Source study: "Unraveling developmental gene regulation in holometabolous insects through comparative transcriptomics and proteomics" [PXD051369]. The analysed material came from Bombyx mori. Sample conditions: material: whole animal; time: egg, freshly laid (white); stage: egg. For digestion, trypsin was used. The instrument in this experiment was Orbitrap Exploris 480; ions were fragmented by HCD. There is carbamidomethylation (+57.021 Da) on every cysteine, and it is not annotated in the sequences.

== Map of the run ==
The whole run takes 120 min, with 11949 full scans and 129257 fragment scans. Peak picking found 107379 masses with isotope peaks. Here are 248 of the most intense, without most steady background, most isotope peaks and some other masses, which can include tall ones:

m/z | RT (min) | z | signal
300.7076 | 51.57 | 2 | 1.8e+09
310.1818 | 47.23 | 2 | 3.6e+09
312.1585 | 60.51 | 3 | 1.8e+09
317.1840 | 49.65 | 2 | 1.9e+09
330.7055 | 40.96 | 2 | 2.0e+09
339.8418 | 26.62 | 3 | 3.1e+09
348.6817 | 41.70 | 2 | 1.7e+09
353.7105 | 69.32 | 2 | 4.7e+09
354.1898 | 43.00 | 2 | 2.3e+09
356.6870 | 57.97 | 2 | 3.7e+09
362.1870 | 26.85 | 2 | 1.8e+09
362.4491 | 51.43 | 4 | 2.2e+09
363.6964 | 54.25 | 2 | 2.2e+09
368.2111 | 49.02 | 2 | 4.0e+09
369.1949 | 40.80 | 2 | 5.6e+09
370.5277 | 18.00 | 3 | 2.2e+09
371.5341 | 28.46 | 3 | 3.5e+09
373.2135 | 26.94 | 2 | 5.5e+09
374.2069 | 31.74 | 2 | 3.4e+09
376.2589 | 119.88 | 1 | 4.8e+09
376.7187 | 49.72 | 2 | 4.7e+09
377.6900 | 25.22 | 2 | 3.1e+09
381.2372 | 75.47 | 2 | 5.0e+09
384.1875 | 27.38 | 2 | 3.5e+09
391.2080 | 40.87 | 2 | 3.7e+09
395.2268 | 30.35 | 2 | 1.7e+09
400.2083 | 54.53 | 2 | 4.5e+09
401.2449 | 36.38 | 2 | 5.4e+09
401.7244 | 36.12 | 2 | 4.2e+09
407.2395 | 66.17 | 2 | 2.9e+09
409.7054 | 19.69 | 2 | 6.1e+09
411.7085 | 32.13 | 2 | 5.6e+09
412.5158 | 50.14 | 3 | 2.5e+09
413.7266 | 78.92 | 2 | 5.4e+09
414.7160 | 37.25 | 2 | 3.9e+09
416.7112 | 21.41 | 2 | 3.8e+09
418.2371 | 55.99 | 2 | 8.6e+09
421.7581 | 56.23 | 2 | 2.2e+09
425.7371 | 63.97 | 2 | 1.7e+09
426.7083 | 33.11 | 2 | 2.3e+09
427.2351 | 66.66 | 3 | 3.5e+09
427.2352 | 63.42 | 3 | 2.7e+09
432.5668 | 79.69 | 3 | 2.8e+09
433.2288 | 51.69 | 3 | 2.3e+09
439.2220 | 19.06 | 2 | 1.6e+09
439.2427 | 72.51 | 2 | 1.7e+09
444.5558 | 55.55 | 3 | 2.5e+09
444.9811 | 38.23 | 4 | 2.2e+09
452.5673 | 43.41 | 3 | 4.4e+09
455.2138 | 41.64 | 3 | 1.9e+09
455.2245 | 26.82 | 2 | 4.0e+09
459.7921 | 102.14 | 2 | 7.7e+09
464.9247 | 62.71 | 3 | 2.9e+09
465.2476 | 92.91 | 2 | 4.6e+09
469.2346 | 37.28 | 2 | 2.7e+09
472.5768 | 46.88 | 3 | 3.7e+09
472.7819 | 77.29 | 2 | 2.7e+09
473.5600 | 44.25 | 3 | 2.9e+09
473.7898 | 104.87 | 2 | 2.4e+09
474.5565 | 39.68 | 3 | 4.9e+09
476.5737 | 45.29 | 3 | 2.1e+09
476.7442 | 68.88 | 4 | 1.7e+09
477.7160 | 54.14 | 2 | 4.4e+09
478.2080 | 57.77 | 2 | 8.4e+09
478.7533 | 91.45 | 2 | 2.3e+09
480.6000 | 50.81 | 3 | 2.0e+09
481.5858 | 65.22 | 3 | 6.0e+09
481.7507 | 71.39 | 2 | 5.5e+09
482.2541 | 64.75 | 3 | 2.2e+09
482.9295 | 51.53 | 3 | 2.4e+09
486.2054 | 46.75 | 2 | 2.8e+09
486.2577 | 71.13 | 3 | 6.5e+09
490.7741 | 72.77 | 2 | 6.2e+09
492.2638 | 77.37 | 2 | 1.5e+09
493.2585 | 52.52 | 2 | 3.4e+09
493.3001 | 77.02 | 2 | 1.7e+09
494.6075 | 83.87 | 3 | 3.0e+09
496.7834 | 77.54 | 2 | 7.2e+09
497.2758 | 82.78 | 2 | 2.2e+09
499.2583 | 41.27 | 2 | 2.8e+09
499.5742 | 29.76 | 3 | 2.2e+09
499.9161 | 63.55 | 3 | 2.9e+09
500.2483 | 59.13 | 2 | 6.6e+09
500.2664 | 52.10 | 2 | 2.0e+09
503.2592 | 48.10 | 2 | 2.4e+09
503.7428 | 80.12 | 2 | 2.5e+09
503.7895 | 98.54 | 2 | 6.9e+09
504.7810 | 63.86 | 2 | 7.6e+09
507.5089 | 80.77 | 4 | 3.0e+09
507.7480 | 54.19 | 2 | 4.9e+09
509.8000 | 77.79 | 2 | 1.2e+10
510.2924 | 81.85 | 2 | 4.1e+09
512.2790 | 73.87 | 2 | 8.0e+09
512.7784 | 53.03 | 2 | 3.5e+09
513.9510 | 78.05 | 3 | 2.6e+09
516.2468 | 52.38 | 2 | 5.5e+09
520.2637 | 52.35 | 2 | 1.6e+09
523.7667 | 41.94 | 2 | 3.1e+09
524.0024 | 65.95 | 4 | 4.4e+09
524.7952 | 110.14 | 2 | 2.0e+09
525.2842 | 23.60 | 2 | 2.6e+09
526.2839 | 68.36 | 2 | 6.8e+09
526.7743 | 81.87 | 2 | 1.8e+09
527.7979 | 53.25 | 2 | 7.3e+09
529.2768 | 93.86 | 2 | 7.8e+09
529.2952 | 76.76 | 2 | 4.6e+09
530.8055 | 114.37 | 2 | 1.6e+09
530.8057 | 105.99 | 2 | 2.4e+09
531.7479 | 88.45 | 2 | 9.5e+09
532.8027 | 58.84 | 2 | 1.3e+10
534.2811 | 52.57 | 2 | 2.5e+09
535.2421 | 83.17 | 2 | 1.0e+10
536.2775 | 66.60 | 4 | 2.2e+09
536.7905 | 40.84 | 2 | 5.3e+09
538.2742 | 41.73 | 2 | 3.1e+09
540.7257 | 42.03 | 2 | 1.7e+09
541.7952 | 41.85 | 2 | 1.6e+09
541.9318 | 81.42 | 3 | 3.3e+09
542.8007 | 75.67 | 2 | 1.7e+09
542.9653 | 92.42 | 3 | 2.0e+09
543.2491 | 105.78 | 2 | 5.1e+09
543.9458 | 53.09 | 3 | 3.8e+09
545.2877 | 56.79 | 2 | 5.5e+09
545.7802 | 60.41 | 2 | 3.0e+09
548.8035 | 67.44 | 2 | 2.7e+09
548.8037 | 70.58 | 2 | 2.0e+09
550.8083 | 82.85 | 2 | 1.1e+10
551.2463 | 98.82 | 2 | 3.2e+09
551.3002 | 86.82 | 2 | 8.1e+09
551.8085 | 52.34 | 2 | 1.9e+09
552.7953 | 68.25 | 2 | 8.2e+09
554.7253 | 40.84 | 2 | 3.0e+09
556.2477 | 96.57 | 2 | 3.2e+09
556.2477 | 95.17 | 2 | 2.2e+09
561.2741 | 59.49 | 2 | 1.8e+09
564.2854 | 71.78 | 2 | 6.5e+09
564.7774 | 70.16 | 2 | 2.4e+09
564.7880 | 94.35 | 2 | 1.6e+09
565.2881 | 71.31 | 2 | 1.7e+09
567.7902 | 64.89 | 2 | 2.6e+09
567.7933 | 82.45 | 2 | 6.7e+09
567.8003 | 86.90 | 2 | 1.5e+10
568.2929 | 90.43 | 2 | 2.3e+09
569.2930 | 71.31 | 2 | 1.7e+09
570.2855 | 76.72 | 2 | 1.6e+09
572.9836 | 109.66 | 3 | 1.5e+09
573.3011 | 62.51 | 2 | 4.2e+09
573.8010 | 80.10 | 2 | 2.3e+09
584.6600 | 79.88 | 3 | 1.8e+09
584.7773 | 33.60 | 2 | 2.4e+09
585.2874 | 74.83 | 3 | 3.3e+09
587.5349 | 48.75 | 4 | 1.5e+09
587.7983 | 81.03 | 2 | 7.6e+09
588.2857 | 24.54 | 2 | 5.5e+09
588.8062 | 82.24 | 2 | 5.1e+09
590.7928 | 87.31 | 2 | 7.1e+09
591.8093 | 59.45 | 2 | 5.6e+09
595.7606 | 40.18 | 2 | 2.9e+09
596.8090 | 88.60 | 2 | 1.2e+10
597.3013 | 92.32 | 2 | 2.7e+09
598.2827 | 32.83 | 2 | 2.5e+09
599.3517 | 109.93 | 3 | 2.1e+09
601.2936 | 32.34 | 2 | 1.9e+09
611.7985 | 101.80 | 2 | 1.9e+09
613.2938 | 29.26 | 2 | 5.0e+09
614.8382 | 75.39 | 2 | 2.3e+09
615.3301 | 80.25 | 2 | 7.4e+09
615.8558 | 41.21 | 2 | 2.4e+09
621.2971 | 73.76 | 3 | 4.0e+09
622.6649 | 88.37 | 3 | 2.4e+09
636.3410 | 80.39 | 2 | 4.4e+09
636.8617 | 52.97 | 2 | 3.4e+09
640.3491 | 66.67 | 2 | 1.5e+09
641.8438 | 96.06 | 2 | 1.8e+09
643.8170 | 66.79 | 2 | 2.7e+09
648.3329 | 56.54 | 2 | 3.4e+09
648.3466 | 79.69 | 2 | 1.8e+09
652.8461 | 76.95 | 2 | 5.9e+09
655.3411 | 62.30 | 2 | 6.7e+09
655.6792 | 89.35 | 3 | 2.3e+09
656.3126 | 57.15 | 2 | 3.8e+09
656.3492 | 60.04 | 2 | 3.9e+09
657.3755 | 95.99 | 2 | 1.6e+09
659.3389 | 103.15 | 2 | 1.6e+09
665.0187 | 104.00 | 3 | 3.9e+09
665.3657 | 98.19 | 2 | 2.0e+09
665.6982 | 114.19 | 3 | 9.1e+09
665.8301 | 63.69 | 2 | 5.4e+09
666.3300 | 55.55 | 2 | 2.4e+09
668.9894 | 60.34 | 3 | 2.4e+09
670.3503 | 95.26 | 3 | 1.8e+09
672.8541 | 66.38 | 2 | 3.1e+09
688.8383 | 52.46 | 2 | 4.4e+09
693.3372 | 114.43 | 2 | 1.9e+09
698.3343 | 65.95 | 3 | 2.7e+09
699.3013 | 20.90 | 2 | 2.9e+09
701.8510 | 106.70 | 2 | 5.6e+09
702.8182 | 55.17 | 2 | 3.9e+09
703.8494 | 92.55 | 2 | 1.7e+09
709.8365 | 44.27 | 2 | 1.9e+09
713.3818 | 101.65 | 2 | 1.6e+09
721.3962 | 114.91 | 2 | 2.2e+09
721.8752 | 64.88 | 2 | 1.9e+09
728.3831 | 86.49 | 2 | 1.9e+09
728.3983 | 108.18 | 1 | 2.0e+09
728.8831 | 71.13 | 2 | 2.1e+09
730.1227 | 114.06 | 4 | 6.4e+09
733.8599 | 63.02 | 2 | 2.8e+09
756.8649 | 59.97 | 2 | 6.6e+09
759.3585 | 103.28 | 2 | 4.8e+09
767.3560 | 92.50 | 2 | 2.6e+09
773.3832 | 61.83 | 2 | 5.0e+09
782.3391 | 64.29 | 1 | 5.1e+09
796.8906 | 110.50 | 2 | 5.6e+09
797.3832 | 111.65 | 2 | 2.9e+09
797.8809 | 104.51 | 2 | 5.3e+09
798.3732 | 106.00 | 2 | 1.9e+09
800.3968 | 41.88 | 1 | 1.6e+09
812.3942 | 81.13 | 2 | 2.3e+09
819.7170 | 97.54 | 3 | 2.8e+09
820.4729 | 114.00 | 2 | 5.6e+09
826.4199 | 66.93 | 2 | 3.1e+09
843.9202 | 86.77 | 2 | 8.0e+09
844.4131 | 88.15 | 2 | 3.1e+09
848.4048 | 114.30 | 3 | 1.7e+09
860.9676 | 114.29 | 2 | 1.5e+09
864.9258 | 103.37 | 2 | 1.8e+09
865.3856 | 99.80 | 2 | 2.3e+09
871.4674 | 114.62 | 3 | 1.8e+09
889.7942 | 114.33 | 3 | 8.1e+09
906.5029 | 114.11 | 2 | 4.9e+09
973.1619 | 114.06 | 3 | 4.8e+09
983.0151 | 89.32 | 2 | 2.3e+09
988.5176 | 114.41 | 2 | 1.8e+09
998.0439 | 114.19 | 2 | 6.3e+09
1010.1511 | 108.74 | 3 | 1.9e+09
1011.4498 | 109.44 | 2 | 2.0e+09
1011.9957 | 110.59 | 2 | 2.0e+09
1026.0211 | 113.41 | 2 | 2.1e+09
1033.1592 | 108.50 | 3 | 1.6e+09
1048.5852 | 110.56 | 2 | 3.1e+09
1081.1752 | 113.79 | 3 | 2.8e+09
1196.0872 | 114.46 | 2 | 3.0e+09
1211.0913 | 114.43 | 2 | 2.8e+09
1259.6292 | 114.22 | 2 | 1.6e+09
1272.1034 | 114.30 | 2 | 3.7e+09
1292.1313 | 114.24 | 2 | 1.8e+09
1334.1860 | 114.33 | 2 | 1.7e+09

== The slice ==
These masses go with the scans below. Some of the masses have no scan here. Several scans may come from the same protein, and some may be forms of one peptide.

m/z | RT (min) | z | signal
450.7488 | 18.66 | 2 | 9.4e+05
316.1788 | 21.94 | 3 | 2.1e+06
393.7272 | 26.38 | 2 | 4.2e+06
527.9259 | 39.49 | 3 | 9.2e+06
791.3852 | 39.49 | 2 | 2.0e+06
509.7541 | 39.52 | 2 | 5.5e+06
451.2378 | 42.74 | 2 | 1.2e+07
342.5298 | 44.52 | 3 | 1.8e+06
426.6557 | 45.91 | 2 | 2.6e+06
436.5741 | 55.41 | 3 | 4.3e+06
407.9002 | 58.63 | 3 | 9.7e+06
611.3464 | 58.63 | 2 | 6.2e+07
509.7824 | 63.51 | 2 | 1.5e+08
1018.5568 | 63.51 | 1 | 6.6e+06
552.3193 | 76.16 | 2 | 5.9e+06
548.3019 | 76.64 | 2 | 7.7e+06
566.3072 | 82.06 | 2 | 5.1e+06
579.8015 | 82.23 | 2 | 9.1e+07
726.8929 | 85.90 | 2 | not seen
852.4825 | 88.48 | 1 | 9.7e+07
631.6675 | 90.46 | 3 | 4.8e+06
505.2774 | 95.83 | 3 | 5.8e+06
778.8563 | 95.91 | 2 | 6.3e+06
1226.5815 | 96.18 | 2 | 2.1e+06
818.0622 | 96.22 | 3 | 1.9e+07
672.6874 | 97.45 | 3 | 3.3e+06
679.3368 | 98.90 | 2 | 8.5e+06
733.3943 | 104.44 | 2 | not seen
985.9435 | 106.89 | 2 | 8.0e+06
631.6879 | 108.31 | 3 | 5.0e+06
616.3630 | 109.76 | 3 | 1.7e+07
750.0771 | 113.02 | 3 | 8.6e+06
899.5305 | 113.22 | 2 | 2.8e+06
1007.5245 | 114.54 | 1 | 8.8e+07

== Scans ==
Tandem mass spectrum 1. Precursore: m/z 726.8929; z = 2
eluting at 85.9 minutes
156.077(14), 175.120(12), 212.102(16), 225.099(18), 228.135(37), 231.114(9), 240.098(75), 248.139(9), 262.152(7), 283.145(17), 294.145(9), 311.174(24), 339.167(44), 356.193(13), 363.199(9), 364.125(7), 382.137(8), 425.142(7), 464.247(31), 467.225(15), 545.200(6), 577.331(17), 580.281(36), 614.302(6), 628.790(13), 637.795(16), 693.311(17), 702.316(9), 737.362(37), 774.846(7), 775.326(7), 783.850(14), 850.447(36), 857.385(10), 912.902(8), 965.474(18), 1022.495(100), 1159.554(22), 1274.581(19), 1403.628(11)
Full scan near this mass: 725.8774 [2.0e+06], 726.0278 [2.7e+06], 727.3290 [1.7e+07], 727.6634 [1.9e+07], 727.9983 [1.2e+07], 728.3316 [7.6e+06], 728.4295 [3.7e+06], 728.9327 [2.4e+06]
Labelled peaks: no assignments
Top hit: not identified

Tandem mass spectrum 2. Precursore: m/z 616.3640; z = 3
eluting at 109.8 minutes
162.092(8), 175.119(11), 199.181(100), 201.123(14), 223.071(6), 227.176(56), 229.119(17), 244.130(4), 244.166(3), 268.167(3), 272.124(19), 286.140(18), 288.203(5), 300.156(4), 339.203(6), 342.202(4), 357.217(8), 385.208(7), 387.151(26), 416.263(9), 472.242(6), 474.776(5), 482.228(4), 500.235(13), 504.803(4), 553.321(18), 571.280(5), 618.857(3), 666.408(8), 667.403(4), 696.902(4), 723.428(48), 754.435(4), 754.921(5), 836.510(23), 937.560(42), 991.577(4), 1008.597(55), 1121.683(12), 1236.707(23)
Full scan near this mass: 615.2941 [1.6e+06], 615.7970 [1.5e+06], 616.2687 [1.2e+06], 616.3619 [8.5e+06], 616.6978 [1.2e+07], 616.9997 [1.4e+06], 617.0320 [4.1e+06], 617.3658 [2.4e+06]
Labelled peaks:
y1: 175.119
y2: 288.203
y3: 416.263
y4: 553.321
y5: 666.408
y6: 723.428
y7: 836.510
y8: 937.560
y9: 1008.597
y9++: 504.803
y10: 1121.683
y11: 1236.707
y11++: 618.857
y13++: 696.902
b2: 227.176
y9-NH3: 991.577
a2: 199.181
int ID-CO: 201.123
int ID: 229.119
int DGV: 272.124
int IDG: 286.140
int DIA: 300.156
int LID: 342.202
int IDGV: 385.208
int DGVD: 387.151
Top hit: ILIDGVDIATLGLHQLR, very high
Source protein: ABC-type glutathione-S-conjugate transporter (A0A8R2R182)

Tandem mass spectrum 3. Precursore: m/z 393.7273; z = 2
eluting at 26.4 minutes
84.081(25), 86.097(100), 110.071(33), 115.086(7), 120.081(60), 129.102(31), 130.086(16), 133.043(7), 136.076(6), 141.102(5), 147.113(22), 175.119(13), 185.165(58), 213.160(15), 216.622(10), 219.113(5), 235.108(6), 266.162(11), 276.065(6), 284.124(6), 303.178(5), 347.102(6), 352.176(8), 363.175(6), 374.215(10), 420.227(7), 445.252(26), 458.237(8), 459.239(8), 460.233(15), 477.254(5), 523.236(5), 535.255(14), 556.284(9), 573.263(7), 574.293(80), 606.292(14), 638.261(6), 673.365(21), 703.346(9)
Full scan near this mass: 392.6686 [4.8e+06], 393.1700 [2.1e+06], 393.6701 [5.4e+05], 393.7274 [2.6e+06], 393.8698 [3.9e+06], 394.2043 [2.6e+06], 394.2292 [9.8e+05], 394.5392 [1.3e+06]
Labelled peaks:
y1: 175.119
y3: 303.178
y4: 374.215
y5: 445.252
y6: 574.293
y7: 673.365
b2: 213.160
y6-H2O: 556.284
a2: 185.165
Imm-L/I: 86.097
Top hit: IVEAAAGR, very high
Source protein: ABC-type glutathione-S-conjugate transporter (A0A8R2R182)
Another precursor seems to contribute: HKPNPADCLK (3+), giving y1 147.113, b2 266.162, y3 420.227, b4 477.254, y4 535.255, y5 606.292, y6 703.346

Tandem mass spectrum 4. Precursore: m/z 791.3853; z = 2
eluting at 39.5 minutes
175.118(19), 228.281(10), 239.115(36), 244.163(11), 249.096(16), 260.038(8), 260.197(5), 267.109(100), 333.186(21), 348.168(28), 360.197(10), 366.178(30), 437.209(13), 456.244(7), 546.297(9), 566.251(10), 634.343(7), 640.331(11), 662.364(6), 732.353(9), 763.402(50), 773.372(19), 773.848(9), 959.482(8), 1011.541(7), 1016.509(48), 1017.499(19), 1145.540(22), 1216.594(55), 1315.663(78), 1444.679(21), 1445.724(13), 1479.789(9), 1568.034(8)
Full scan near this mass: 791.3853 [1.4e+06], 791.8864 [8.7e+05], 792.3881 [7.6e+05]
Labelled peaks:
y1: 175.118
y3: 360.197
y5: 546.297
y9: 959.482
y10: 1016.509
y11: 1145.540
y12: 1216.594
y13: 1315.663
y14: 1444.679
b2: 267.109
b3: 366.178
b4: 437.209
b5: 566.251
b2-H2O: 249.096
b3-H2O: 348.168
a2: 239.115
Top hit: HEVAEGGENLSVGQR, very high
Source protein: ABC-type glutathione-S-conjugate transporter (A0A8R2R182)

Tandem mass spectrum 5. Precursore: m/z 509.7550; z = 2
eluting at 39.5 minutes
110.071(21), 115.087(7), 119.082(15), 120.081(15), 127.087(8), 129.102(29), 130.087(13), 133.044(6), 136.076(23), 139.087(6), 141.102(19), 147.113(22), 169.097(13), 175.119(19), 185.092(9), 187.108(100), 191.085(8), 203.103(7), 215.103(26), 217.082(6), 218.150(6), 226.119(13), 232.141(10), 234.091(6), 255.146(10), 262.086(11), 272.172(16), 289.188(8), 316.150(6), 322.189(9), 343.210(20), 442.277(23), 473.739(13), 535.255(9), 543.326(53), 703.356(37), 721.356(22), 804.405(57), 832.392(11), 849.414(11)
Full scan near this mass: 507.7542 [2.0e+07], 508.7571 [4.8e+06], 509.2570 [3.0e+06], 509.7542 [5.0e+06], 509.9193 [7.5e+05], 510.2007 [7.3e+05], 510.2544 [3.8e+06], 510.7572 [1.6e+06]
Labelled peaks:
y1: 175.119
y2: 272.172
y3: 343.210
y4: 442.277
y5: 543.326
y6: 703.356
y7: 804.405
b2: 215.103
b3: 316.150
y2-NH3: 255.146
a2: 187.108
int AP-CO: 141.102
int AP: 169.097
int TC-CO: 234.091
int TC: 262.086
Imm-C(cam): 133.044
Top hit: DVTCTVAPR, very high
Source protein: ABC-type glutathione-S-conjugate transporter (A0A8R2R182)

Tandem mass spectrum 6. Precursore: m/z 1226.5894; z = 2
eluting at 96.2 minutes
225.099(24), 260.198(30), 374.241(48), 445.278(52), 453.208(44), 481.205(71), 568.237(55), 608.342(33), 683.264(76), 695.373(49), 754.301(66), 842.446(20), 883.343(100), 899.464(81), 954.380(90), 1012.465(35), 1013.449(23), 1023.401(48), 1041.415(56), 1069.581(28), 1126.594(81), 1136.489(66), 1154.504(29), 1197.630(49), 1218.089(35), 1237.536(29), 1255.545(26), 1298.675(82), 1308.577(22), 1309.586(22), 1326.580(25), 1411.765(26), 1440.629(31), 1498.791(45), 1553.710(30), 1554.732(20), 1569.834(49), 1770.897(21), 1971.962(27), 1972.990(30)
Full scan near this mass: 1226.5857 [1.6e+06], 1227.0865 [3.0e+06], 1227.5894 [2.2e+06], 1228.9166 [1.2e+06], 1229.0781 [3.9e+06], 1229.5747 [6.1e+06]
Labelled peaks:
y2: 260.198
y3: 374.241
y4: 445.278
y5: 608.342
y6: 695.373
y7: 842.446
y8: 899.464
y10: 1069.581
y11: 1126.594
y12: 1197.630
y13: 1298.675
y14: 1411.765
y15: 1498.791
y16: 1569.834
y20: 1971.962
b4: 481.205
b5: 568.237
b6: 683.264
b7: 754.301
b8: 883.343
b9: 954.380
b10: 1041.415
b11: 1154.504
b12: 1255.545
b13: 1326.580
b15: 1440.629
b16: 1553.710
b10-H2O: 1023.401
b11-H2O: 1136.489
b12-H2O: 1237.536
b13-H2O: 1308.577
a4: 453.208
int HS: 225.099
b13-H2O isotope: 1309.586
Top hit: DLDHSDAEASITAGGIGFSYANIK, very high
Source protein: Salivary secreted peptide (100500745, C1PIJ1)

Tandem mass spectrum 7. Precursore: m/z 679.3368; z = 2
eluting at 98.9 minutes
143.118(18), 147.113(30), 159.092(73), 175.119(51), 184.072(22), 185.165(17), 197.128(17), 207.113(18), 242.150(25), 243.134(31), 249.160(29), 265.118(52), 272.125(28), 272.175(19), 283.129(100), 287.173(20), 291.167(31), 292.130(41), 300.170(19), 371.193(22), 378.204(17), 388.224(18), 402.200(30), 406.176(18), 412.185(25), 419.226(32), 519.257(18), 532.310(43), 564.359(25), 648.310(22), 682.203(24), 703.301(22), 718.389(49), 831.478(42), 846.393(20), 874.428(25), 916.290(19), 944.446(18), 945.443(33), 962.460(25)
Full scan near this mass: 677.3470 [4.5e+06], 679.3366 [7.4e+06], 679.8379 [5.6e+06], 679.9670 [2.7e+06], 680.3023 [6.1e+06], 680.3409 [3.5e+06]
Labelled peaks:
y2: 283.129
b9: 962.460
y2-H2O: 265.118
y3-H2O: 378.204
b3-H2O: 184.072
b5-NH3: 412.185
b7-NH3: 703.301
b9-H2O: 944.446
b9-NH3: 945.443
int QLE: 371.193
int LNYQ: 519.257
Top hit: GSGLNYQLEIYT, low
Source protein: Salivary secreted peptide (100500745, C1PIJ1), if the peptide is right
Another precursor seems to contribute: MNCM(ox)EYAYQLWLQGSK (3+), giving y1 147.113, y3 291.167, y4 419.226, y5 532.310, b5 682.203, y6 718.389

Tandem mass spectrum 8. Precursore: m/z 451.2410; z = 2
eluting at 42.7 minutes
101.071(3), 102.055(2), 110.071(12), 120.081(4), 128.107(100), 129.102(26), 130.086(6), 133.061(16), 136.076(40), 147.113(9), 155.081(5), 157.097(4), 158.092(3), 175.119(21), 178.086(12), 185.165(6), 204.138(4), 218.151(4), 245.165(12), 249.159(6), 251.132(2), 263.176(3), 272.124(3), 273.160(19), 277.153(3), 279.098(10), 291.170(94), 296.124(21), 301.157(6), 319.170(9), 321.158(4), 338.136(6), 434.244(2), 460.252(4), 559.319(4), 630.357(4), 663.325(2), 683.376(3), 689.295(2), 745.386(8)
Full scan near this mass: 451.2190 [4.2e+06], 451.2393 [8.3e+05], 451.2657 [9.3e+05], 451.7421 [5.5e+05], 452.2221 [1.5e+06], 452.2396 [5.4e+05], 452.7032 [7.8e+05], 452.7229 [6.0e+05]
Labelled peaks:
y1: 175.119
y4: 460.252
y5: 559.319
y6: 630.357
y7: 745.386
b2: 157.097
b3: 272.124
y1-NH3: 158.092
a2: 129.102
Imm-E: 102.055
Top hit: GVDAVEVGR, very high
Source protein: RNA 3'-terminal phosphate cyclase (A0A8R2ARZ7)

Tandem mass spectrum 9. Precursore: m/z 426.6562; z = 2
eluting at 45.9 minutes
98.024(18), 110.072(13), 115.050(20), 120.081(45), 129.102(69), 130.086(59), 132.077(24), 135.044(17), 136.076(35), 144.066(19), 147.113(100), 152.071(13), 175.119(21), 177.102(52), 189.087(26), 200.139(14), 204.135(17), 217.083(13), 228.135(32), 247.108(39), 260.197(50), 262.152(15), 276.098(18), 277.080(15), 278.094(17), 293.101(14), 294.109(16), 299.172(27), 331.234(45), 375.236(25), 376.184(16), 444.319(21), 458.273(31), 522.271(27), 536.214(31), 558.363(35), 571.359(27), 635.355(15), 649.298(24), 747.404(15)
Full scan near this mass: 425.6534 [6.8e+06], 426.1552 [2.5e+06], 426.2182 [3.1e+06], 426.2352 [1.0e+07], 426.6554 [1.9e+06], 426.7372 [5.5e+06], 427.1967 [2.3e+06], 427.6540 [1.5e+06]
Labelled peaks: no assignments
Top hit: unidentified

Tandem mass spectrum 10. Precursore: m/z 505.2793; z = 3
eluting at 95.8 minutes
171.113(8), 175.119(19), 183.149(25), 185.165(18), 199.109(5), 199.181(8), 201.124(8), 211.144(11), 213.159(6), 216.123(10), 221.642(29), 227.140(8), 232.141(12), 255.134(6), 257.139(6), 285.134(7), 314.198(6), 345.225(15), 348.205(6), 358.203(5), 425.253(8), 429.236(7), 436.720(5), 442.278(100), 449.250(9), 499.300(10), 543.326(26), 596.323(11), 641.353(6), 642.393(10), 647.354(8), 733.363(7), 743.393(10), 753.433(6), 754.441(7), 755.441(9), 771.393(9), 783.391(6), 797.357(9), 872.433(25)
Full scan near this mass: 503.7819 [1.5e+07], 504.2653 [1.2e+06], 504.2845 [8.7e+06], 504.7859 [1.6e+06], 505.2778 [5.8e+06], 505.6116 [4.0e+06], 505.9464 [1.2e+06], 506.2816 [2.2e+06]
Labelled peaks:
y1: 175.119
y2: 232.141
y3: 345.225
y4: 442.278
y4++: 221.642
y5: 543.326
y6: 642.393
b2: 199.109
b4: 449.250
b5: 596.323
b6: 743.393
b7: 872.433
b7++: 436.720
y4-NH3: 425.253
y7-H2O: 753.433
b4-H2O++: 216.123
a2: 171.113
int PL-CO: 183.149
int VT: 201.124
int PL: 211.144
int HF-CO: 257.139
int HF: 285.134
int PLH: 348.205
Top hit: TPLHFFEVTPIGR, very high
Source protein: a variant or close relative of ABC-type glutathione-S-conjugate transporter (A0A8R2R182)

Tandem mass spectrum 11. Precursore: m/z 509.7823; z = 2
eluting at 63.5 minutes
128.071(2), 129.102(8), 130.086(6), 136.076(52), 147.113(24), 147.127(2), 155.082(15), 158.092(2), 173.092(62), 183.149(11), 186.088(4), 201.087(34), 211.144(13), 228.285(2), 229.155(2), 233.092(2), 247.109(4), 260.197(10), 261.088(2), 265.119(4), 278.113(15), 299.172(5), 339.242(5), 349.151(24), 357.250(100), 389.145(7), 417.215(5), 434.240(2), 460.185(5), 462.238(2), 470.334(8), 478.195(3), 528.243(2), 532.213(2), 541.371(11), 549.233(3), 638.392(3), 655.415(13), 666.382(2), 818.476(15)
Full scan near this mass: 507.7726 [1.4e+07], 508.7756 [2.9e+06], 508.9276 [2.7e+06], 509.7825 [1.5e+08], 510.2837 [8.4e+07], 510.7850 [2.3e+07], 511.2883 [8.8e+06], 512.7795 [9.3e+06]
Labelled peaks:
y1: 147.113
y2: 260.197
y3: 357.250
y4: 470.334
y5: 541.371
y6: 655.415
y7: 818.476
b2: 201.087
b4: 478.195
b5: 549.233
y1-H2O: 129.102
y1-NH3: 130.086
y3-H2O: 339.242
y6-NH3: 638.392
b4-H2O: 460.185
a2: 173.092
int NA-CO: 158.092
int IP-CO: 183.149
int NA: 186.088
int IP: 211.144
int YN: 278.113
int NAI: 299.172
int YNA: 349.151
int YNAI: 462.238
Imm-Y: 136.076
Top hit: AEYNAIPLK, very high
Source protein: Salivary secreted peptide (100500745, C1PIJ1)

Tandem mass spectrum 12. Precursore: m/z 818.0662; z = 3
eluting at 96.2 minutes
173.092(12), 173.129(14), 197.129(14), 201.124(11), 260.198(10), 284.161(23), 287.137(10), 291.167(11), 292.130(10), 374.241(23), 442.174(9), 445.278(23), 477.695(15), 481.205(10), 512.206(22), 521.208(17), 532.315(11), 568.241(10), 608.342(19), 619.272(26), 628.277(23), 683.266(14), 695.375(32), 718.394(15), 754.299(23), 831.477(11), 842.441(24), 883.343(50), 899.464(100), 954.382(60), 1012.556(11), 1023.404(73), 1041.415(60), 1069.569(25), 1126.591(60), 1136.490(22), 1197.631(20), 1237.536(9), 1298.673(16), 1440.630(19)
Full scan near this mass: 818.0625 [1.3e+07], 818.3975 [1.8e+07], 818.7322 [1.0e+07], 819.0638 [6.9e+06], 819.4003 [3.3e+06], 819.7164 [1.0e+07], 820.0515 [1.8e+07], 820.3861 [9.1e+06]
Same neutral mass as scan 6, at another charge and at about the same time. The peaks in common include scan 6's y5, y6, y7, y8, y10, y11, y12 and y13.
Labelled peaks:
y2: 260.198
y3: 374.241
y4: 445.278
y5: 608.342
y6: 695.375
y7: 842.441
y8: 899.464
y9: 1012.556
y10: 1069.569
y11: 1126.591
y12: 1197.631
y13: 1298.673
b4: 481.205
b5: 568.241
b6: 683.266
b7: 754.299
b8: 883.343
b8++: 442.174
b9: 954.382
b9++: 477.695
b10: 1041.415
b10++: 521.208
b12++: 628.277
b15: 1440.630
b10-H2O: 1023.404
b10-H2O++: 512.206
b11-H2O: 1136.490
b12-H2O: 1237.536
b12-H2O++: 619.272
a2: 201.124
int TA: 173.092
int TAGG: 287.137
int GFS: 292.130
Top hit: DLDHSDAEASITAGGIGFSYANIK, high
Source protein: Salivary secreted peptide (100500745, C1PIJ1)

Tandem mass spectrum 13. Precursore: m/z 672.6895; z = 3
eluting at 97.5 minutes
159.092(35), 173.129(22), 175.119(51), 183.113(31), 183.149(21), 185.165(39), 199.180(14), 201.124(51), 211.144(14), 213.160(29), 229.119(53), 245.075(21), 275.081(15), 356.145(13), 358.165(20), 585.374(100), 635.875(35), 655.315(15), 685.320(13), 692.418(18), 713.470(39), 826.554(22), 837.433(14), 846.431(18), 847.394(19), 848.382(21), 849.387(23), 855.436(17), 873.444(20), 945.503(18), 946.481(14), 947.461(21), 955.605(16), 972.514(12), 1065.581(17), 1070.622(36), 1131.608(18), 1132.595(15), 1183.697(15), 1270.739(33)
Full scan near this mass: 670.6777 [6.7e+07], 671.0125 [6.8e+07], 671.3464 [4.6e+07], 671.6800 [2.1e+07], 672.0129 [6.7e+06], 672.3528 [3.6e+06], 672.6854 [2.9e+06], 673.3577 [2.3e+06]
Labelled peaks:
y1: 175.119
y5: 585.374
y6: 713.470
y7: 826.554
y8: 955.605
y9: 1070.622
y10: 1183.697
y11: 1270.739
y11++: 635.875
y12++: 692.418
b2: 229.119
b3: 358.165
b15-H2O++: 855.436
a2: 201.124
int DE: 245.075
int NC: 275.081
Top hit: LDENCLSLDEIKPSLLR selected as M+1, very high
Source protein: Leucine-rich repeat-containing protein 57 (101741815, A0A8R1WIS6)

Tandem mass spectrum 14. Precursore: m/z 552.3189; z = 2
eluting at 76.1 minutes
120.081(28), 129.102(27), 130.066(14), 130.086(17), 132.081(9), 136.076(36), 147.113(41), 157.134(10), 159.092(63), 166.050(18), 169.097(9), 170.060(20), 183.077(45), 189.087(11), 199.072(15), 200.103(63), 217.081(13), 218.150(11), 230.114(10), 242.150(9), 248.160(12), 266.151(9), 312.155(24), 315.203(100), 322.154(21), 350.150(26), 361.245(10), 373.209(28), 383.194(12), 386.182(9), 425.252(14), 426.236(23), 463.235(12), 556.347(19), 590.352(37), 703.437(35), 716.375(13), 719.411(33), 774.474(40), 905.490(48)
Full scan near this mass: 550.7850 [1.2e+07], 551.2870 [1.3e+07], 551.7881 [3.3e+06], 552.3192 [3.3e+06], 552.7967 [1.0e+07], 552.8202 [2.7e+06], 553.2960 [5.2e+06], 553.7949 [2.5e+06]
Labelled peaks:
y1: 147.113
y2: 248.160
y3: 361.245
y5: 590.352
y6: 703.437
y7: 774.474
b2: 217.081
y1-H2O: 129.102
y1-NH3: 130.086
b2-H2O: 199.072
b3-H2O: 312.155
b4-H2O: 383.194
a2: 189.087
Top hit: ESLALTQLTK, very high
Source protein: HMG box domain-containing protein (A0A8R2M2N1)
Another precursor seems to contribute: AQWYLQPAK (2+), giving b2 200.103, y2 218.150, y3 315.203, b3 386.182, y5 556.347, y6 719.411, y7 905.490

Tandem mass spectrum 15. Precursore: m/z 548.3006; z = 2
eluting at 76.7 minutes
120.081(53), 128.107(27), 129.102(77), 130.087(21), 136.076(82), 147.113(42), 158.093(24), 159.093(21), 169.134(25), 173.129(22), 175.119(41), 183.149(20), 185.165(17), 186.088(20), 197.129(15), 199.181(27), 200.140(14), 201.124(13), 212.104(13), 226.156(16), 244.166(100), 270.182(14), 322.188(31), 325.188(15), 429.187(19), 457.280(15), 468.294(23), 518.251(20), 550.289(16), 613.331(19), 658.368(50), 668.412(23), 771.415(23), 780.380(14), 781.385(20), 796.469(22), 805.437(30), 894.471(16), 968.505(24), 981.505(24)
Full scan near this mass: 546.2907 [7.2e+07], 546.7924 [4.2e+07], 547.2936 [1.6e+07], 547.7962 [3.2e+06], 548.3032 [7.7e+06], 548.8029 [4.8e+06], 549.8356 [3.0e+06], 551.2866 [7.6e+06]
Labelled peaks:
y1: 147.113
y2: 244.166
y6: 771.415
b2: 212.104
b3: 325.188
y1-H2O: 129.102
y1-NH3: 130.087
y2-H2O: 226.156
int NWQ: 429.187
Imm-W: 159.093
Top hit: NPLNWQVPK, very high
Source protein: Signal peptidase complex subunit 1 (101738101, A0A8R1WL08)

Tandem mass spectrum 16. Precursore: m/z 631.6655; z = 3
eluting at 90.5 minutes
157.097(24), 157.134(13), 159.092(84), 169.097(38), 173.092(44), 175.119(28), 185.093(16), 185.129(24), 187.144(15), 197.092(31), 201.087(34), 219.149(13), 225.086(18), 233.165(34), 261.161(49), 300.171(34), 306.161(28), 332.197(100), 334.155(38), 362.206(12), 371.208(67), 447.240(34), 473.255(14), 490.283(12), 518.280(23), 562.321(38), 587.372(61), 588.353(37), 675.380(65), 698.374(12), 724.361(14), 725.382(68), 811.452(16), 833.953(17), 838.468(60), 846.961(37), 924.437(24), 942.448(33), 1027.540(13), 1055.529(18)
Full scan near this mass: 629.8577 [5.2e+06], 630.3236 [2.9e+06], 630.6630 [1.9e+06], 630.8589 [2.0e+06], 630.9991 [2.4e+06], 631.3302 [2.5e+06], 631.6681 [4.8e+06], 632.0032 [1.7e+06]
Labelled peaks:
y1: 175.119
y6: 588.353
y7: 675.380
b2: 185.093
a2: 157.097
Top hit: SPIFSHFGETISGAATIR selected as M+2, low
Source protein: a variant or close relative of ABC-type glutathione-S-conjugate transporter (A0A8R2R182), if the peptide is right

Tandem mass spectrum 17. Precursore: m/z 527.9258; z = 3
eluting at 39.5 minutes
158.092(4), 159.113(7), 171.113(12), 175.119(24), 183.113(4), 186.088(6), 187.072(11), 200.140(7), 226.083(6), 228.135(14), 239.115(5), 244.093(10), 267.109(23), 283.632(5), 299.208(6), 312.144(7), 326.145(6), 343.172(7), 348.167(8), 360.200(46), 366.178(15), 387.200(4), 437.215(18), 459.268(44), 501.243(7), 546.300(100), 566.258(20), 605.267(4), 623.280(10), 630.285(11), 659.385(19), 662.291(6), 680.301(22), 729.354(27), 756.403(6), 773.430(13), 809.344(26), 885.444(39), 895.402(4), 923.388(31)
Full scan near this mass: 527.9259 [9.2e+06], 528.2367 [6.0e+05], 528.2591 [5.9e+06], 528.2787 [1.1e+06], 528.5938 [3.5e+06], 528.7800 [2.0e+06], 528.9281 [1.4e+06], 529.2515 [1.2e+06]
The same neutral mass as scan 4, in a different charge state and at about the same time. Shared peaks include that scan's b2, b3, b4, b5, y1, y3 and y5.
Labelled peaks:
y1: 175.119
y3: 360.200
y4: 459.268
y5: 546.300
y6: 659.385
y7: 773.430
b2: 267.109
b3: 366.178
b4: 437.215
b5: 566.258
b5++: 283.632
b6: 623.280
b6++: 312.144
b7: 680.301
b8: 809.344
b9: 923.388
y1-NH3: 158.092
y3-NH3: 343.172
y7-NH3: 756.403
y8-NH3: 885.444
b3-H2O: 348.167
b6-H2O: 605.267
b7-H2O: 662.291
a2: 239.115
int GQ: 186.088
int EG: 187.072
int EN-H2O: 226.083
int EN: 244.093
Top hit: HEVAEGGENLSVGQR, very high
Source protein: ABC-type glutathione-S-conjugate transporter (A0A8R2R182)
Another precursor seems to contribute: AVGVVENPDR (2+), giving b2 171.113, b3 228.135, y3 387.200, y4 501.243, y5 630.285, y6 729.354

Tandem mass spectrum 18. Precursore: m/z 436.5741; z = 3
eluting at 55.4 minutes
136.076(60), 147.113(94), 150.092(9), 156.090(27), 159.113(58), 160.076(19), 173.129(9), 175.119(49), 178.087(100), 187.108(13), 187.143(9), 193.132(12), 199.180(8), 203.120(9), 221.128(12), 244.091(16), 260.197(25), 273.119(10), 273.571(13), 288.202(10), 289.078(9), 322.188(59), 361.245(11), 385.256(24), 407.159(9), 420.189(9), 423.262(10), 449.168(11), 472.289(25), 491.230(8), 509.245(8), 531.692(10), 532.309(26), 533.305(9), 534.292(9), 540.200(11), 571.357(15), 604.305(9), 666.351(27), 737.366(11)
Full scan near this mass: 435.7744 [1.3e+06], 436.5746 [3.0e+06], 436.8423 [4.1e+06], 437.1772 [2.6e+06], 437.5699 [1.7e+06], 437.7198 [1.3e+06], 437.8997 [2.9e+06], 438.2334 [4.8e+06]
Labelled peaks:
y1: 175.119
y2: 288.202
y3: 385.256
y3++: 193.132
y4: 472.289
y5: 571.357
b6: 509.245
b8: 737.366
b6-H2O: 491.230
Top hit: GGGHVTVEVSPLR, high
Source protein: RNA 3'-terminal phosphate cyclase (A0A8R2ARZ7)

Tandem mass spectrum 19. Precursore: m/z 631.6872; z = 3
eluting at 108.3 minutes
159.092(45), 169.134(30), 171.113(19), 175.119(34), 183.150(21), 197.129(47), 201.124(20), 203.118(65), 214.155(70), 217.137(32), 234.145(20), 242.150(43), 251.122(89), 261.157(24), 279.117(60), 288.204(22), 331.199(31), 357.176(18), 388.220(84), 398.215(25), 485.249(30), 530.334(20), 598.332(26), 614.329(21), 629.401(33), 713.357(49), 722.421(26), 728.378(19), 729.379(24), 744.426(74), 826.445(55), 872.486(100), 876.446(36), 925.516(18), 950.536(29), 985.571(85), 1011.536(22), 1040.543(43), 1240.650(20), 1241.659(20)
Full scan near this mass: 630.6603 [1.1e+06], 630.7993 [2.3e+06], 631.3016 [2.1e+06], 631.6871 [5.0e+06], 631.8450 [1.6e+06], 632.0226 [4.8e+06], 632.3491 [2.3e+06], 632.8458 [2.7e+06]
Labelled peaks:
y2: 261.157
y3: 398.215
y4: 485.249
y5: 598.332
y6: 713.357
y6++: 357.176
y7: 826.445
y8: 925.516
y9: 1040.543
y11: 1240.650
b2: 242.150
b7-H2O: 722.421
b9-H2O: 950.536
a2: 214.155
y11 isotope: 1241.659
Top hit: QILGLQSLDVLDLSHNK, very high
Source protein: Leucine-rich repeat-containing protein 57 (101741815, A0A8R1WIS6)

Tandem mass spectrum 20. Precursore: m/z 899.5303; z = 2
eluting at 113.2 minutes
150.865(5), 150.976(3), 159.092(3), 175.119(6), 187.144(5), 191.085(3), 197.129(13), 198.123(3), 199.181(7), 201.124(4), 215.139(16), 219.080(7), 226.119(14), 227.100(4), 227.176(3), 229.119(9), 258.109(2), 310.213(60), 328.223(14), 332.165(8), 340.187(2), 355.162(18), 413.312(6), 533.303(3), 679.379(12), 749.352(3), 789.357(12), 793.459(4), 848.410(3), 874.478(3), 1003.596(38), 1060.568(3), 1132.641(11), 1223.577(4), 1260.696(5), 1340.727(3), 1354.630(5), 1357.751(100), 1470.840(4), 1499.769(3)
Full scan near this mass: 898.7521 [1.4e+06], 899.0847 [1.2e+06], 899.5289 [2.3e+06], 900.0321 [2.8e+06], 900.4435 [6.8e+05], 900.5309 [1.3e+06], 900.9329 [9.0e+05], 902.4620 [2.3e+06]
Labelled peaks:
y1: 175.119
y5: 533.303
y7: 793.459
y9: 1003.596
y10: 1132.641
y11: 1260.696
y12: 1357.751
y12++: 679.379
y13: 1470.840
b2: 215.139
b3: 328.223
y12-NH3: 1340.727
b2-H2O: 197.129
b3-H2O: 310.213
a2: 187.144
int PQ-CO: 198.123
int II-CO: 199.181
int PQ: 226.119
int II: 227.176
int QE: 258.109
int EPI: 340.187
int PQE: 355.162
Top hit: ITIIPQEPILFSGTLR, very high
Source protein: ABC-type glutathione-S-conjugate transporter (A0A8R2R182)

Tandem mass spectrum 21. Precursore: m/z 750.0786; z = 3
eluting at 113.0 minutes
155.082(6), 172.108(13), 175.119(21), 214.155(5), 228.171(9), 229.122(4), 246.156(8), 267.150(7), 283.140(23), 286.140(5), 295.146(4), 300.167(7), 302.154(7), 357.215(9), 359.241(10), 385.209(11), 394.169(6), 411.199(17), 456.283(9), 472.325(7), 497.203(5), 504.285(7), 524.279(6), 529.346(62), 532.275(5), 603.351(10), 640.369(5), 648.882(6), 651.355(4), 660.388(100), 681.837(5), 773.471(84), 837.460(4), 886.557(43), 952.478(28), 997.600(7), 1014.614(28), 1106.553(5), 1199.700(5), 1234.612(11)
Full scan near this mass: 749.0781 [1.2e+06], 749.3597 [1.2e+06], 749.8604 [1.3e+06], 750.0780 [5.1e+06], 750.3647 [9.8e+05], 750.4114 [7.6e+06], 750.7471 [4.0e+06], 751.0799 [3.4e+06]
Labelled peaks:
y1: 175.119
y2: 246.156
y3: 359.241
y4: 472.325
y5: 529.346
y6: 660.388
y7: 773.471
y8: 886.557
y9: 1014.614
y11: 1199.700
y12++: 648.882
b2: 228.171
b3: 357.215
b4: 456.283
b5: 603.351
b7: 837.460
b8: 952.478
b10: 1106.553
b11: 1234.612
b12++: 681.837
y12-NH3++: 640.369
int PG: 155.082
int FF-CO: 267.150
int PGQ: 283.140
int FF: 295.146
int IMG: 302.154
int PGQQ: 411.199
int FFSD: 497.203
int KEVF: 504.285
int PGQQL: 524.279
Top hit: VKEVFFSDPGQQLIMGIIAR, very high
Source protein: Salivary secreted peptide (100500745, C1PIJ1)

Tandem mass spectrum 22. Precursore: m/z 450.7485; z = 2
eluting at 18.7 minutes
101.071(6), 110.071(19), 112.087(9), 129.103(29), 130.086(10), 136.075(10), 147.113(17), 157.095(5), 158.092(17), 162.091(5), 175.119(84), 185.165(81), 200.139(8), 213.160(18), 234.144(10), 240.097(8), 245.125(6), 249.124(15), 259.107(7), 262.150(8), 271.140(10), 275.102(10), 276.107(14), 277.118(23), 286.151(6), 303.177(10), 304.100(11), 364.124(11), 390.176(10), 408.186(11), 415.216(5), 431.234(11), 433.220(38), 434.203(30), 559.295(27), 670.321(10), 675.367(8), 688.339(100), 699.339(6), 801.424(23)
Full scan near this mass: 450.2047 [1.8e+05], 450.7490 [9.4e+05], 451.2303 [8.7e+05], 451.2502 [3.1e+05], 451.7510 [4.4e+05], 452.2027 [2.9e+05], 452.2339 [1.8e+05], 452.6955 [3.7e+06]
Labelled peaks:
y1: 175.119
y2: 303.177
y3: 431.234
y4: 559.295
y5: 688.339
y6: 801.424
b2: 213.160
y1-NH3: 158.092
y2-NH3: 286.151
y5-H2O: 670.321
a2: 185.165
Imm-Q: 101.071
Imm-R-NH3: 112.087
Top hit: VIEQQQR, very high
Source protein: HMG box domain-containing protein (A0A8R2M2N1)

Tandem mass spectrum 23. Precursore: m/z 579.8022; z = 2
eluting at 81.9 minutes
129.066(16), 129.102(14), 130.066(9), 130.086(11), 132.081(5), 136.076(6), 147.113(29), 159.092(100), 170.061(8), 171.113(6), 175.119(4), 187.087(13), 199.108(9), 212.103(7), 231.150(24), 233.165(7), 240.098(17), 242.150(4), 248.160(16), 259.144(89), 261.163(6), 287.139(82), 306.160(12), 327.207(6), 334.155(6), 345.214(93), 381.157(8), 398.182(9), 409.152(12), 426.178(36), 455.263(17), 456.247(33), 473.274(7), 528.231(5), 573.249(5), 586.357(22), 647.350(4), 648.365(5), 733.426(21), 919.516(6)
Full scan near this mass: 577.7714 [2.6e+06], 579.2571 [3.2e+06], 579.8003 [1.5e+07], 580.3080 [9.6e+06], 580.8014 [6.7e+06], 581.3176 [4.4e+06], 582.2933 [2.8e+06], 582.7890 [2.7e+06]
Labelled peaks: no assignments
Top hit: none found

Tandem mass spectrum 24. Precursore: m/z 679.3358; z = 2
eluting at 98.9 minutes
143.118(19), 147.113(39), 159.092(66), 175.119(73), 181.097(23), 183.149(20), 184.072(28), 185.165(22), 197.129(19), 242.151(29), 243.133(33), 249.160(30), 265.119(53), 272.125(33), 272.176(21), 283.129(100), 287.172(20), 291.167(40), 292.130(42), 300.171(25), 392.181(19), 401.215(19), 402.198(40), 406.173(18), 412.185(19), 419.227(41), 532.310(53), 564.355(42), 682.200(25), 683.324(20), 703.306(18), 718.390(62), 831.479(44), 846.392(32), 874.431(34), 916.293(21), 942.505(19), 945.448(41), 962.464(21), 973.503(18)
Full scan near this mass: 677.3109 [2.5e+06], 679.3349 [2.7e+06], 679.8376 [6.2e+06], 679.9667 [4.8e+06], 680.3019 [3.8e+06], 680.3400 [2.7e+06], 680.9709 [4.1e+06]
Labelled peaks:
y2: 283.129
b9: 962.464
y2-H2O: 265.119
b3-H2O: 184.072
b5-NH3: 412.185
b7-NH3: 703.306
b9-NH3: 945.448
int NYQ: 406.173
Top hit: GSGLNYQLEIYT, low
Source protein: Salivary secreted peptide (100500745, C1PIJ1), if the peptide is right
Another precursor seems to contribute: MNCM(ox)EYAYQLWLQGSK (3+), giving y1 147.113, y3 291.167, y4 419.227, y5 532.310, b5 682.200, y6 718.390

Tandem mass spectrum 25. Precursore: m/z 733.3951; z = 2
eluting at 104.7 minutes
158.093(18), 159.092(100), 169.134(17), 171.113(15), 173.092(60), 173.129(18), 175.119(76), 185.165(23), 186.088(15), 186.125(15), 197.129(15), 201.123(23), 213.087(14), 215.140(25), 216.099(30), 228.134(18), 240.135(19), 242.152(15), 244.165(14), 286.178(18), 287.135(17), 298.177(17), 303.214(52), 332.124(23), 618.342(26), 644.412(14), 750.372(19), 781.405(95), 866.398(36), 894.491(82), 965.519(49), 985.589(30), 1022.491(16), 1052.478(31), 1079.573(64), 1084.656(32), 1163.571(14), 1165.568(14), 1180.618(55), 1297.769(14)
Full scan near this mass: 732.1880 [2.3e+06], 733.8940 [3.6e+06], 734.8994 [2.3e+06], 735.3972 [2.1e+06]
Labelled peaks:
y1: 175.119
y5: 618.342
y6: 781.405
y7: 894.491
y8: 965.519
y9: 1079.573
y10: 1180.618
b2: 173.092
b3: 286.178
y1-NH3: 158.093
int NA: 186.088
int LT-H2O: 197.129
int LT: 215.140
int TN: 216.099
int TNA: 287.135
Top hit: TALTNAIYQMALR, very high
Source protein: a variant or close relative of ABC-type glutathione-S-conjugate transporter (A0A8R2R182)

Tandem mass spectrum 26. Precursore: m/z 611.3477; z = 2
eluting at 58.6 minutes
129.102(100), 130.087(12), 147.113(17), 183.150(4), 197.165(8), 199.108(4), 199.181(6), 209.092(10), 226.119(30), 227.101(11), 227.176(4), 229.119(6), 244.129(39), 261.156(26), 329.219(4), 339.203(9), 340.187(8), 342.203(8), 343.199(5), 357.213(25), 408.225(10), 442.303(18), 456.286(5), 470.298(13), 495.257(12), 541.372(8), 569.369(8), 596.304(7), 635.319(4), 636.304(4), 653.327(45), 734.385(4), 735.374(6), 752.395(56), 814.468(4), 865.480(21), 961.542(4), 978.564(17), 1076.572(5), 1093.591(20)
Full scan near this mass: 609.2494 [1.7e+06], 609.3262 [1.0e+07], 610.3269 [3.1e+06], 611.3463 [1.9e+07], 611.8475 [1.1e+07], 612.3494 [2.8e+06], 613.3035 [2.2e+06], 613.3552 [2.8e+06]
Labelled peaks:
y1: 147.113
y2: 261.156
y3: 408.225
y4: 495.257
y5: 596.304
y6: 653.327
y7: 752.395
y8: 865.480
y9: 978.564
y10: 1093.591
b2: 244.129
b3: 357.213
b4: 470.298
b5: 569.369
b8: 814.468
b9: 961.542
y1-H2O: 129.102
y1-NH3: 130.087
y6-H2O: 635.319
y6-NH3: 636.304
y7-H2O: 734.385
y7-NH3: 735.374
y10-NH3: 1076.572
b2-H2O: 226.119
b2-NH3: 227.101
b3-H2O: 339.203
b3-NH3: 340.187
a3: 329.219
a4: 442.303
a5: 541.372
int LI-CO: 199.181
int LI: 227.176
int DL: 229.119
int DLI: 342.203
Top hit: KDLIVGTSFNK, very high
Source protein: Salivary secreted peptide (100500745, C1PIJ1)

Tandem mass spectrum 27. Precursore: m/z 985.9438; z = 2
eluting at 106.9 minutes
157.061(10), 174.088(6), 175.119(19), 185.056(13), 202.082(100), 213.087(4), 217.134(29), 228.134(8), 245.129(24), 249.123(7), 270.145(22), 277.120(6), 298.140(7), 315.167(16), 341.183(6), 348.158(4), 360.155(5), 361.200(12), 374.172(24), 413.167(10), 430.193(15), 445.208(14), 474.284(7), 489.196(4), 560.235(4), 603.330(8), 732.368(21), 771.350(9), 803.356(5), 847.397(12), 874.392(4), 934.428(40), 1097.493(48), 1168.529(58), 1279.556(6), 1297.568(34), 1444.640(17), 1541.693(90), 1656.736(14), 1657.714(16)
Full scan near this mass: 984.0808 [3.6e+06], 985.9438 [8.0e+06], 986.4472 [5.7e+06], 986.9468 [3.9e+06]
Labelled peaks:
y1: 175.119
y2: 361.200
y3: 474.284
y4: 603.330
y5: 732.368
y6: 847.397
y7: 934.428
y8: 1097.493
y9: 1168.529
y10: 1297.568
y11: 1444.640
y12: 1541.693
y12++: 771.350
b2: 202.082
b3: 315.167
b4: 430.193
b7: 803.356
b8: 874.392
y10-H2O: 1279.556
b2-NH3: 185.056
b3-NH3: 298.140
b4-NH3: 413.167
a2: 174.088
int DP: 213.087
int PF-CO: 217.134
int NL: 228.134
int PF: 245.129
int FE-CO: 249.123
int FE: 277.120
int FEA: 348.158
int DPF: 360.155
int PFE: 374.172
int PFEA: 445.208
int DPFE: 489.196
Top hit: SNLDPFEAYSDEEIWR, very high
Source protein: ABC-type glutathione-S-conjugate transporter (A0A8R2R182)

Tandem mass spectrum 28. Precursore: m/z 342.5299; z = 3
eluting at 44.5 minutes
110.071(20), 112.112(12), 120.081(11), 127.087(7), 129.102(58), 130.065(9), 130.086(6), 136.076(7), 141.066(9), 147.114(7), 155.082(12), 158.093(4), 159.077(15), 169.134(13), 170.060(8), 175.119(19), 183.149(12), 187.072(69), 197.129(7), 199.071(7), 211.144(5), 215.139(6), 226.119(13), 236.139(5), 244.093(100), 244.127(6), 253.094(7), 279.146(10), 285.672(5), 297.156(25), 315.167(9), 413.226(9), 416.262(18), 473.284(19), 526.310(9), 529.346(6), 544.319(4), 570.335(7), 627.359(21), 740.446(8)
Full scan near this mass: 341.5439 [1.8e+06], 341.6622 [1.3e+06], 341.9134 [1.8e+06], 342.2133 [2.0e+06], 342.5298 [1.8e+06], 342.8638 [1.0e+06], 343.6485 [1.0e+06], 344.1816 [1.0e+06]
Labelled peaks:
y1: 175.119
y3: 413.226
y4: 526.310
y5: 627.359
y6: 740.446
y1-NH3: 158.093
a2: 129.102
Imm-H: 110.071
Top hit: VGEITLHTR, very high
Source protein: RNA 3'-terminal phosphate cyclase (A0A8R2ARZ7)

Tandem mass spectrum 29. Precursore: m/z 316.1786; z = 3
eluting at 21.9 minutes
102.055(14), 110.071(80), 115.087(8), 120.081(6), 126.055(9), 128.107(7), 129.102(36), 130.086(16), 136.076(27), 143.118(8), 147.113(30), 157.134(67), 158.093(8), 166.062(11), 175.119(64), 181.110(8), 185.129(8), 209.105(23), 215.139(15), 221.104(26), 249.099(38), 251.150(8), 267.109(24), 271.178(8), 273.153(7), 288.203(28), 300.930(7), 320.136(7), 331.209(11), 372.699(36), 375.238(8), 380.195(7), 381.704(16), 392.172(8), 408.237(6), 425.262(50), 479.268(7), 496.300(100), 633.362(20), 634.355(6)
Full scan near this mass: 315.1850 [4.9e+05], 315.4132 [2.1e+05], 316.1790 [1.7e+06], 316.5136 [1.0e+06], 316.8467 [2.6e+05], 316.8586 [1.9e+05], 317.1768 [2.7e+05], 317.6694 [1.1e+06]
Labelled peaks:
y1: 175.119
y2: 288.203
y3: 425.262
y4: 496.300
y5: 633.362
y6++: 381.704
b2: 185.129
y1-NH3: 158.093
y2-NH3: 271.178
y3-NH3: 408.237
y4-NH3: 479.268
y6-H2O++: 372.699
a2: 157.134
int HA-CO: 181.110
int HA: 209.105
int EH-H2O: 249.099
int HL: 251.150
int EH: 267.109
int LEH: 380.195
Imm-E: 102.055
Imm-H: 110.071
Top hit: ALEHAHLR, very high
Source protein: ABC-type glutathione-S-conjugate transporter (A0A8R2R182)

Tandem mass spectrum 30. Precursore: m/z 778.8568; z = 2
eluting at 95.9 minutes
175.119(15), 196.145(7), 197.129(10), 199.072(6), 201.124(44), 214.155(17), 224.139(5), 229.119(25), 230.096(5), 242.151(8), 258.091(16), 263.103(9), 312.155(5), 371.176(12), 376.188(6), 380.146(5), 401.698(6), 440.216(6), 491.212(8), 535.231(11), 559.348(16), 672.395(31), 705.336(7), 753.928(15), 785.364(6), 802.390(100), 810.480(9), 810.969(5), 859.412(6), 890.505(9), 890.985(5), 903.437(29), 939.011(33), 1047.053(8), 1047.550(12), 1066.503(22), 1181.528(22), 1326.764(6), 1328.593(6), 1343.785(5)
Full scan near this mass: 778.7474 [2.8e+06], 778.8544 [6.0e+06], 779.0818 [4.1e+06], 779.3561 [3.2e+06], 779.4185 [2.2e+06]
Labelled peaks:
y1: 175.119
y4: 535.231
y6: 705.336
y7: 802.390
y7++: 401.698
y8: 903.437
y9: 1066.503
y10: 1181.528
y11: 1328.593
b2: 229.119
b3: 376.188
b4: 491.212
y7-NH3: 785.364
a2: 201.124
int GIA: 242.151
int FD: 263.103
int DYT: 380.146
Top hit: DLFDYTPGIACER, very high
Source protein: HMG box domain-containing protein (A0A8R2M2N1)

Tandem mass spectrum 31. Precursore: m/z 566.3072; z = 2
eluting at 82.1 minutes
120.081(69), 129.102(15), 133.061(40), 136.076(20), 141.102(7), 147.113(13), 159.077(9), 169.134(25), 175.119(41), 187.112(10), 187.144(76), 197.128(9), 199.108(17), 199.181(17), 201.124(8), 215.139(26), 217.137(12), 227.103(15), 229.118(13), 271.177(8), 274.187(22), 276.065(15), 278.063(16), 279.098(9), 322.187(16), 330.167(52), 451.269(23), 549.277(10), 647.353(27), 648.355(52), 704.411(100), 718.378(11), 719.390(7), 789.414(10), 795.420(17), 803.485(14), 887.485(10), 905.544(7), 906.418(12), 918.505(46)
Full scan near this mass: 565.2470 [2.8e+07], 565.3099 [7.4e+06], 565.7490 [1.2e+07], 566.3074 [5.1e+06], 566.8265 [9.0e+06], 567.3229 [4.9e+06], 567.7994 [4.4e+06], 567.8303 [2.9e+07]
Labelled peaks:
y1: 147.113
y8: 887.485
y1-H2O: 129.102
a2: 217.137
Top hit: LMNEVLN(deam)GIK, very low / IMNEVLN(deam)GIK, very low / LTQKEDELR, very low / LMN(deam)EVLNGIK, very low
Source protein: ABC-type glutathione-S-conjugate transporter (A0A8R2R182), if the peptide is right

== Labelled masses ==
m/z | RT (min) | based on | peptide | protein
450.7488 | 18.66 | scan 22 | VIEQQQR | HMG box domain-containing protein (A0A8R2M2N1)
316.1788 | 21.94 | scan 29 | ALEHAHLR | ABC-type glutathione-S-conjugate transporter (A0A8R2R182)
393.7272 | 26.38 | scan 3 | IVEAAAGR | ABC-type glutathione-S-conjugate transporter (A0A8R2R182)
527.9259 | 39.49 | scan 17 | HEVAEGGENLSVGQR | ABC-type glutathione-S-conjugate transporter (A0A8R2R182)
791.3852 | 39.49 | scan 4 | HEVAEGGENLSVGQR | ABC-type glutathione-S-conjugate transporter (A0A8R2R182)
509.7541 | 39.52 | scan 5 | DVTCTVAPR | ABC-type glutathione-S-conjugate transporter (A0A8R2R182)
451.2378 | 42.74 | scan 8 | GVDAVEVGR | RNA 3'-terminal phosphate cyclase (A0A8R2ARZ7)
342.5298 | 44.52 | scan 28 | VGEITLHTR | RNA 3'-terminal phosphate cyclase (A0A8R2ARZ7)
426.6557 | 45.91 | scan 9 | unknown | -
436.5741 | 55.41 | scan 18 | GGGHVTVEVSPLR | RNA 3'-terminal phosphate cyclase (A0A8R2ARZ7)
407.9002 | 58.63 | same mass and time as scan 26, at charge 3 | KDLIVGTSFNK | Salivary secreted peptide (C1PIJ1)
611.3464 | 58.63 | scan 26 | KDLIVGTSFNK | Salivary secreted peptide (C1PIJ1)
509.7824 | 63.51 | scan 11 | AEYNAIPLK | Salivary secreted peptide (C1PIJ1)
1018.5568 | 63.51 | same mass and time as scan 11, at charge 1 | AEYNAIPLK | Salivary secreted peptide (C1PIJ1)
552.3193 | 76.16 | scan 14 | ESLALTQLTK | HMG box domain-containing protein (A0A8R2M2N1)
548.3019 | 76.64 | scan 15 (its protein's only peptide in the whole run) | NPLNWQVPK | Signal peptidase complex subunit 1 (A0A8R1WL08) (rests on one peptide)
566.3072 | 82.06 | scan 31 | LMNEVLN(deam)GIK (only a guess) | ABC-type glutathione-S-conjugate transporter (A0A8R2R182), if the peptide is right
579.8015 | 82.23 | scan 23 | unknown | -
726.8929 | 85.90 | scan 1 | unknown | -
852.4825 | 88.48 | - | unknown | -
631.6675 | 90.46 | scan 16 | SPIFSHFGETISGAATIR selected as M+2 (uncertain) | a variant or close relative of ABC-type glutathione-S-conjugate transporter (A0A8R2R182), if the peptide is right
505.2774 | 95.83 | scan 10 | TPLHFFEVTPIGR | a variant or close relative of ABC-type glutathione-S-conjugate transporter (A0A8R2R182)
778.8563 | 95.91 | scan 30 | DLFDYTPGIACER | HMG box domain-containing protein (A0A8R2M2N1)
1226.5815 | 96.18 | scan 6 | DLDHSDAEASITAGGIGFSYANIK | Salivary secreted peptide (C1PIJ1)
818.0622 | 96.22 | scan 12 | DLDHSDAEASITAGGIGFSYANIK | Salivary secreted peptide (C1PIJ1)
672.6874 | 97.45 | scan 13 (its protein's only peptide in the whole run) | LDENCLSLDEIKPSLLR selected as M+1 | Leucine-rich repeat-containing protein 57 (A0A8R1WIS6) (rests on one peptide)
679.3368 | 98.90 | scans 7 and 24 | GSGLNYQLEIYT (uncertain) | Salivary secreted peptide (C1PIJ1), if the peptide is right
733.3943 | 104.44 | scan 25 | TALTNAIYQMALR | a variant or close relative of ABC-type glutathione-S-conjugate transporter (A0A8R2R182)
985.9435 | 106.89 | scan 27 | SNLDPFEAYSDEEIWR | ABC-type glutathione-S-conjugate transporter (A0A8R2R182)
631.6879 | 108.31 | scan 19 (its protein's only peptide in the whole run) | QILGLQSLDVLDLSHNK | Leucine-rich repeat-containing protein 57 (A0A8R1WIS6) (rests on one peptide)
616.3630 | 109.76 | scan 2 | ILIDGVDIATLGLHQLR | ABC-type glutathione-S-conjugate transporter (A0A8R2R182)
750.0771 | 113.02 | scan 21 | VKEVFFSDPGQQLIMGIIAR | Salivary secreted peptide (C1PIJ1)
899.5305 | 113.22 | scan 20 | ITIIPQEPILFSGTLR | ABC-type glutathione-S-conjugate transporter (A0A8R2R182)
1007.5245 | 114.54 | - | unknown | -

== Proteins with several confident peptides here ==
- Scans 2, 3, 4, 5, 10, 17, 20, 25, 27 and 29: 9 peptides of ABC-type glutathione-S-conjugate transporter (A0A8R2R182) or of its close relatives. Scans 16 and 31 may belong here too.
- Scans 6, 11, 12, 21 and 26: 4 peptides of Salivary secreted peptide (100500745, C1PIJ1). These scans cover residues 21-31, 39-47 and 50-93 of its 110 residues. Scans 7 and 24 may belong here too.
- Scans 8, 18 and 28: 3 peptides of RNA 3'-terminal phosphate cyclase (A0A8R2ARZ7). These scans cover residues 163-175, 264-272 and 311-319 of its 358 residues.
- Scans 13 and 19: 2 peptides of Leucine-rich repeat-containing protein 57 (101741815, A0A8R1WIS6). These scans cover residues 125-141 and 182-198 of its 238 residues.
- Scans 14, 22 and 30: 3 peptides of HMG box domain-containing protein (A0A8R2M2N1). These scans cover residues 81-87 and 270-292 of its 440 residues.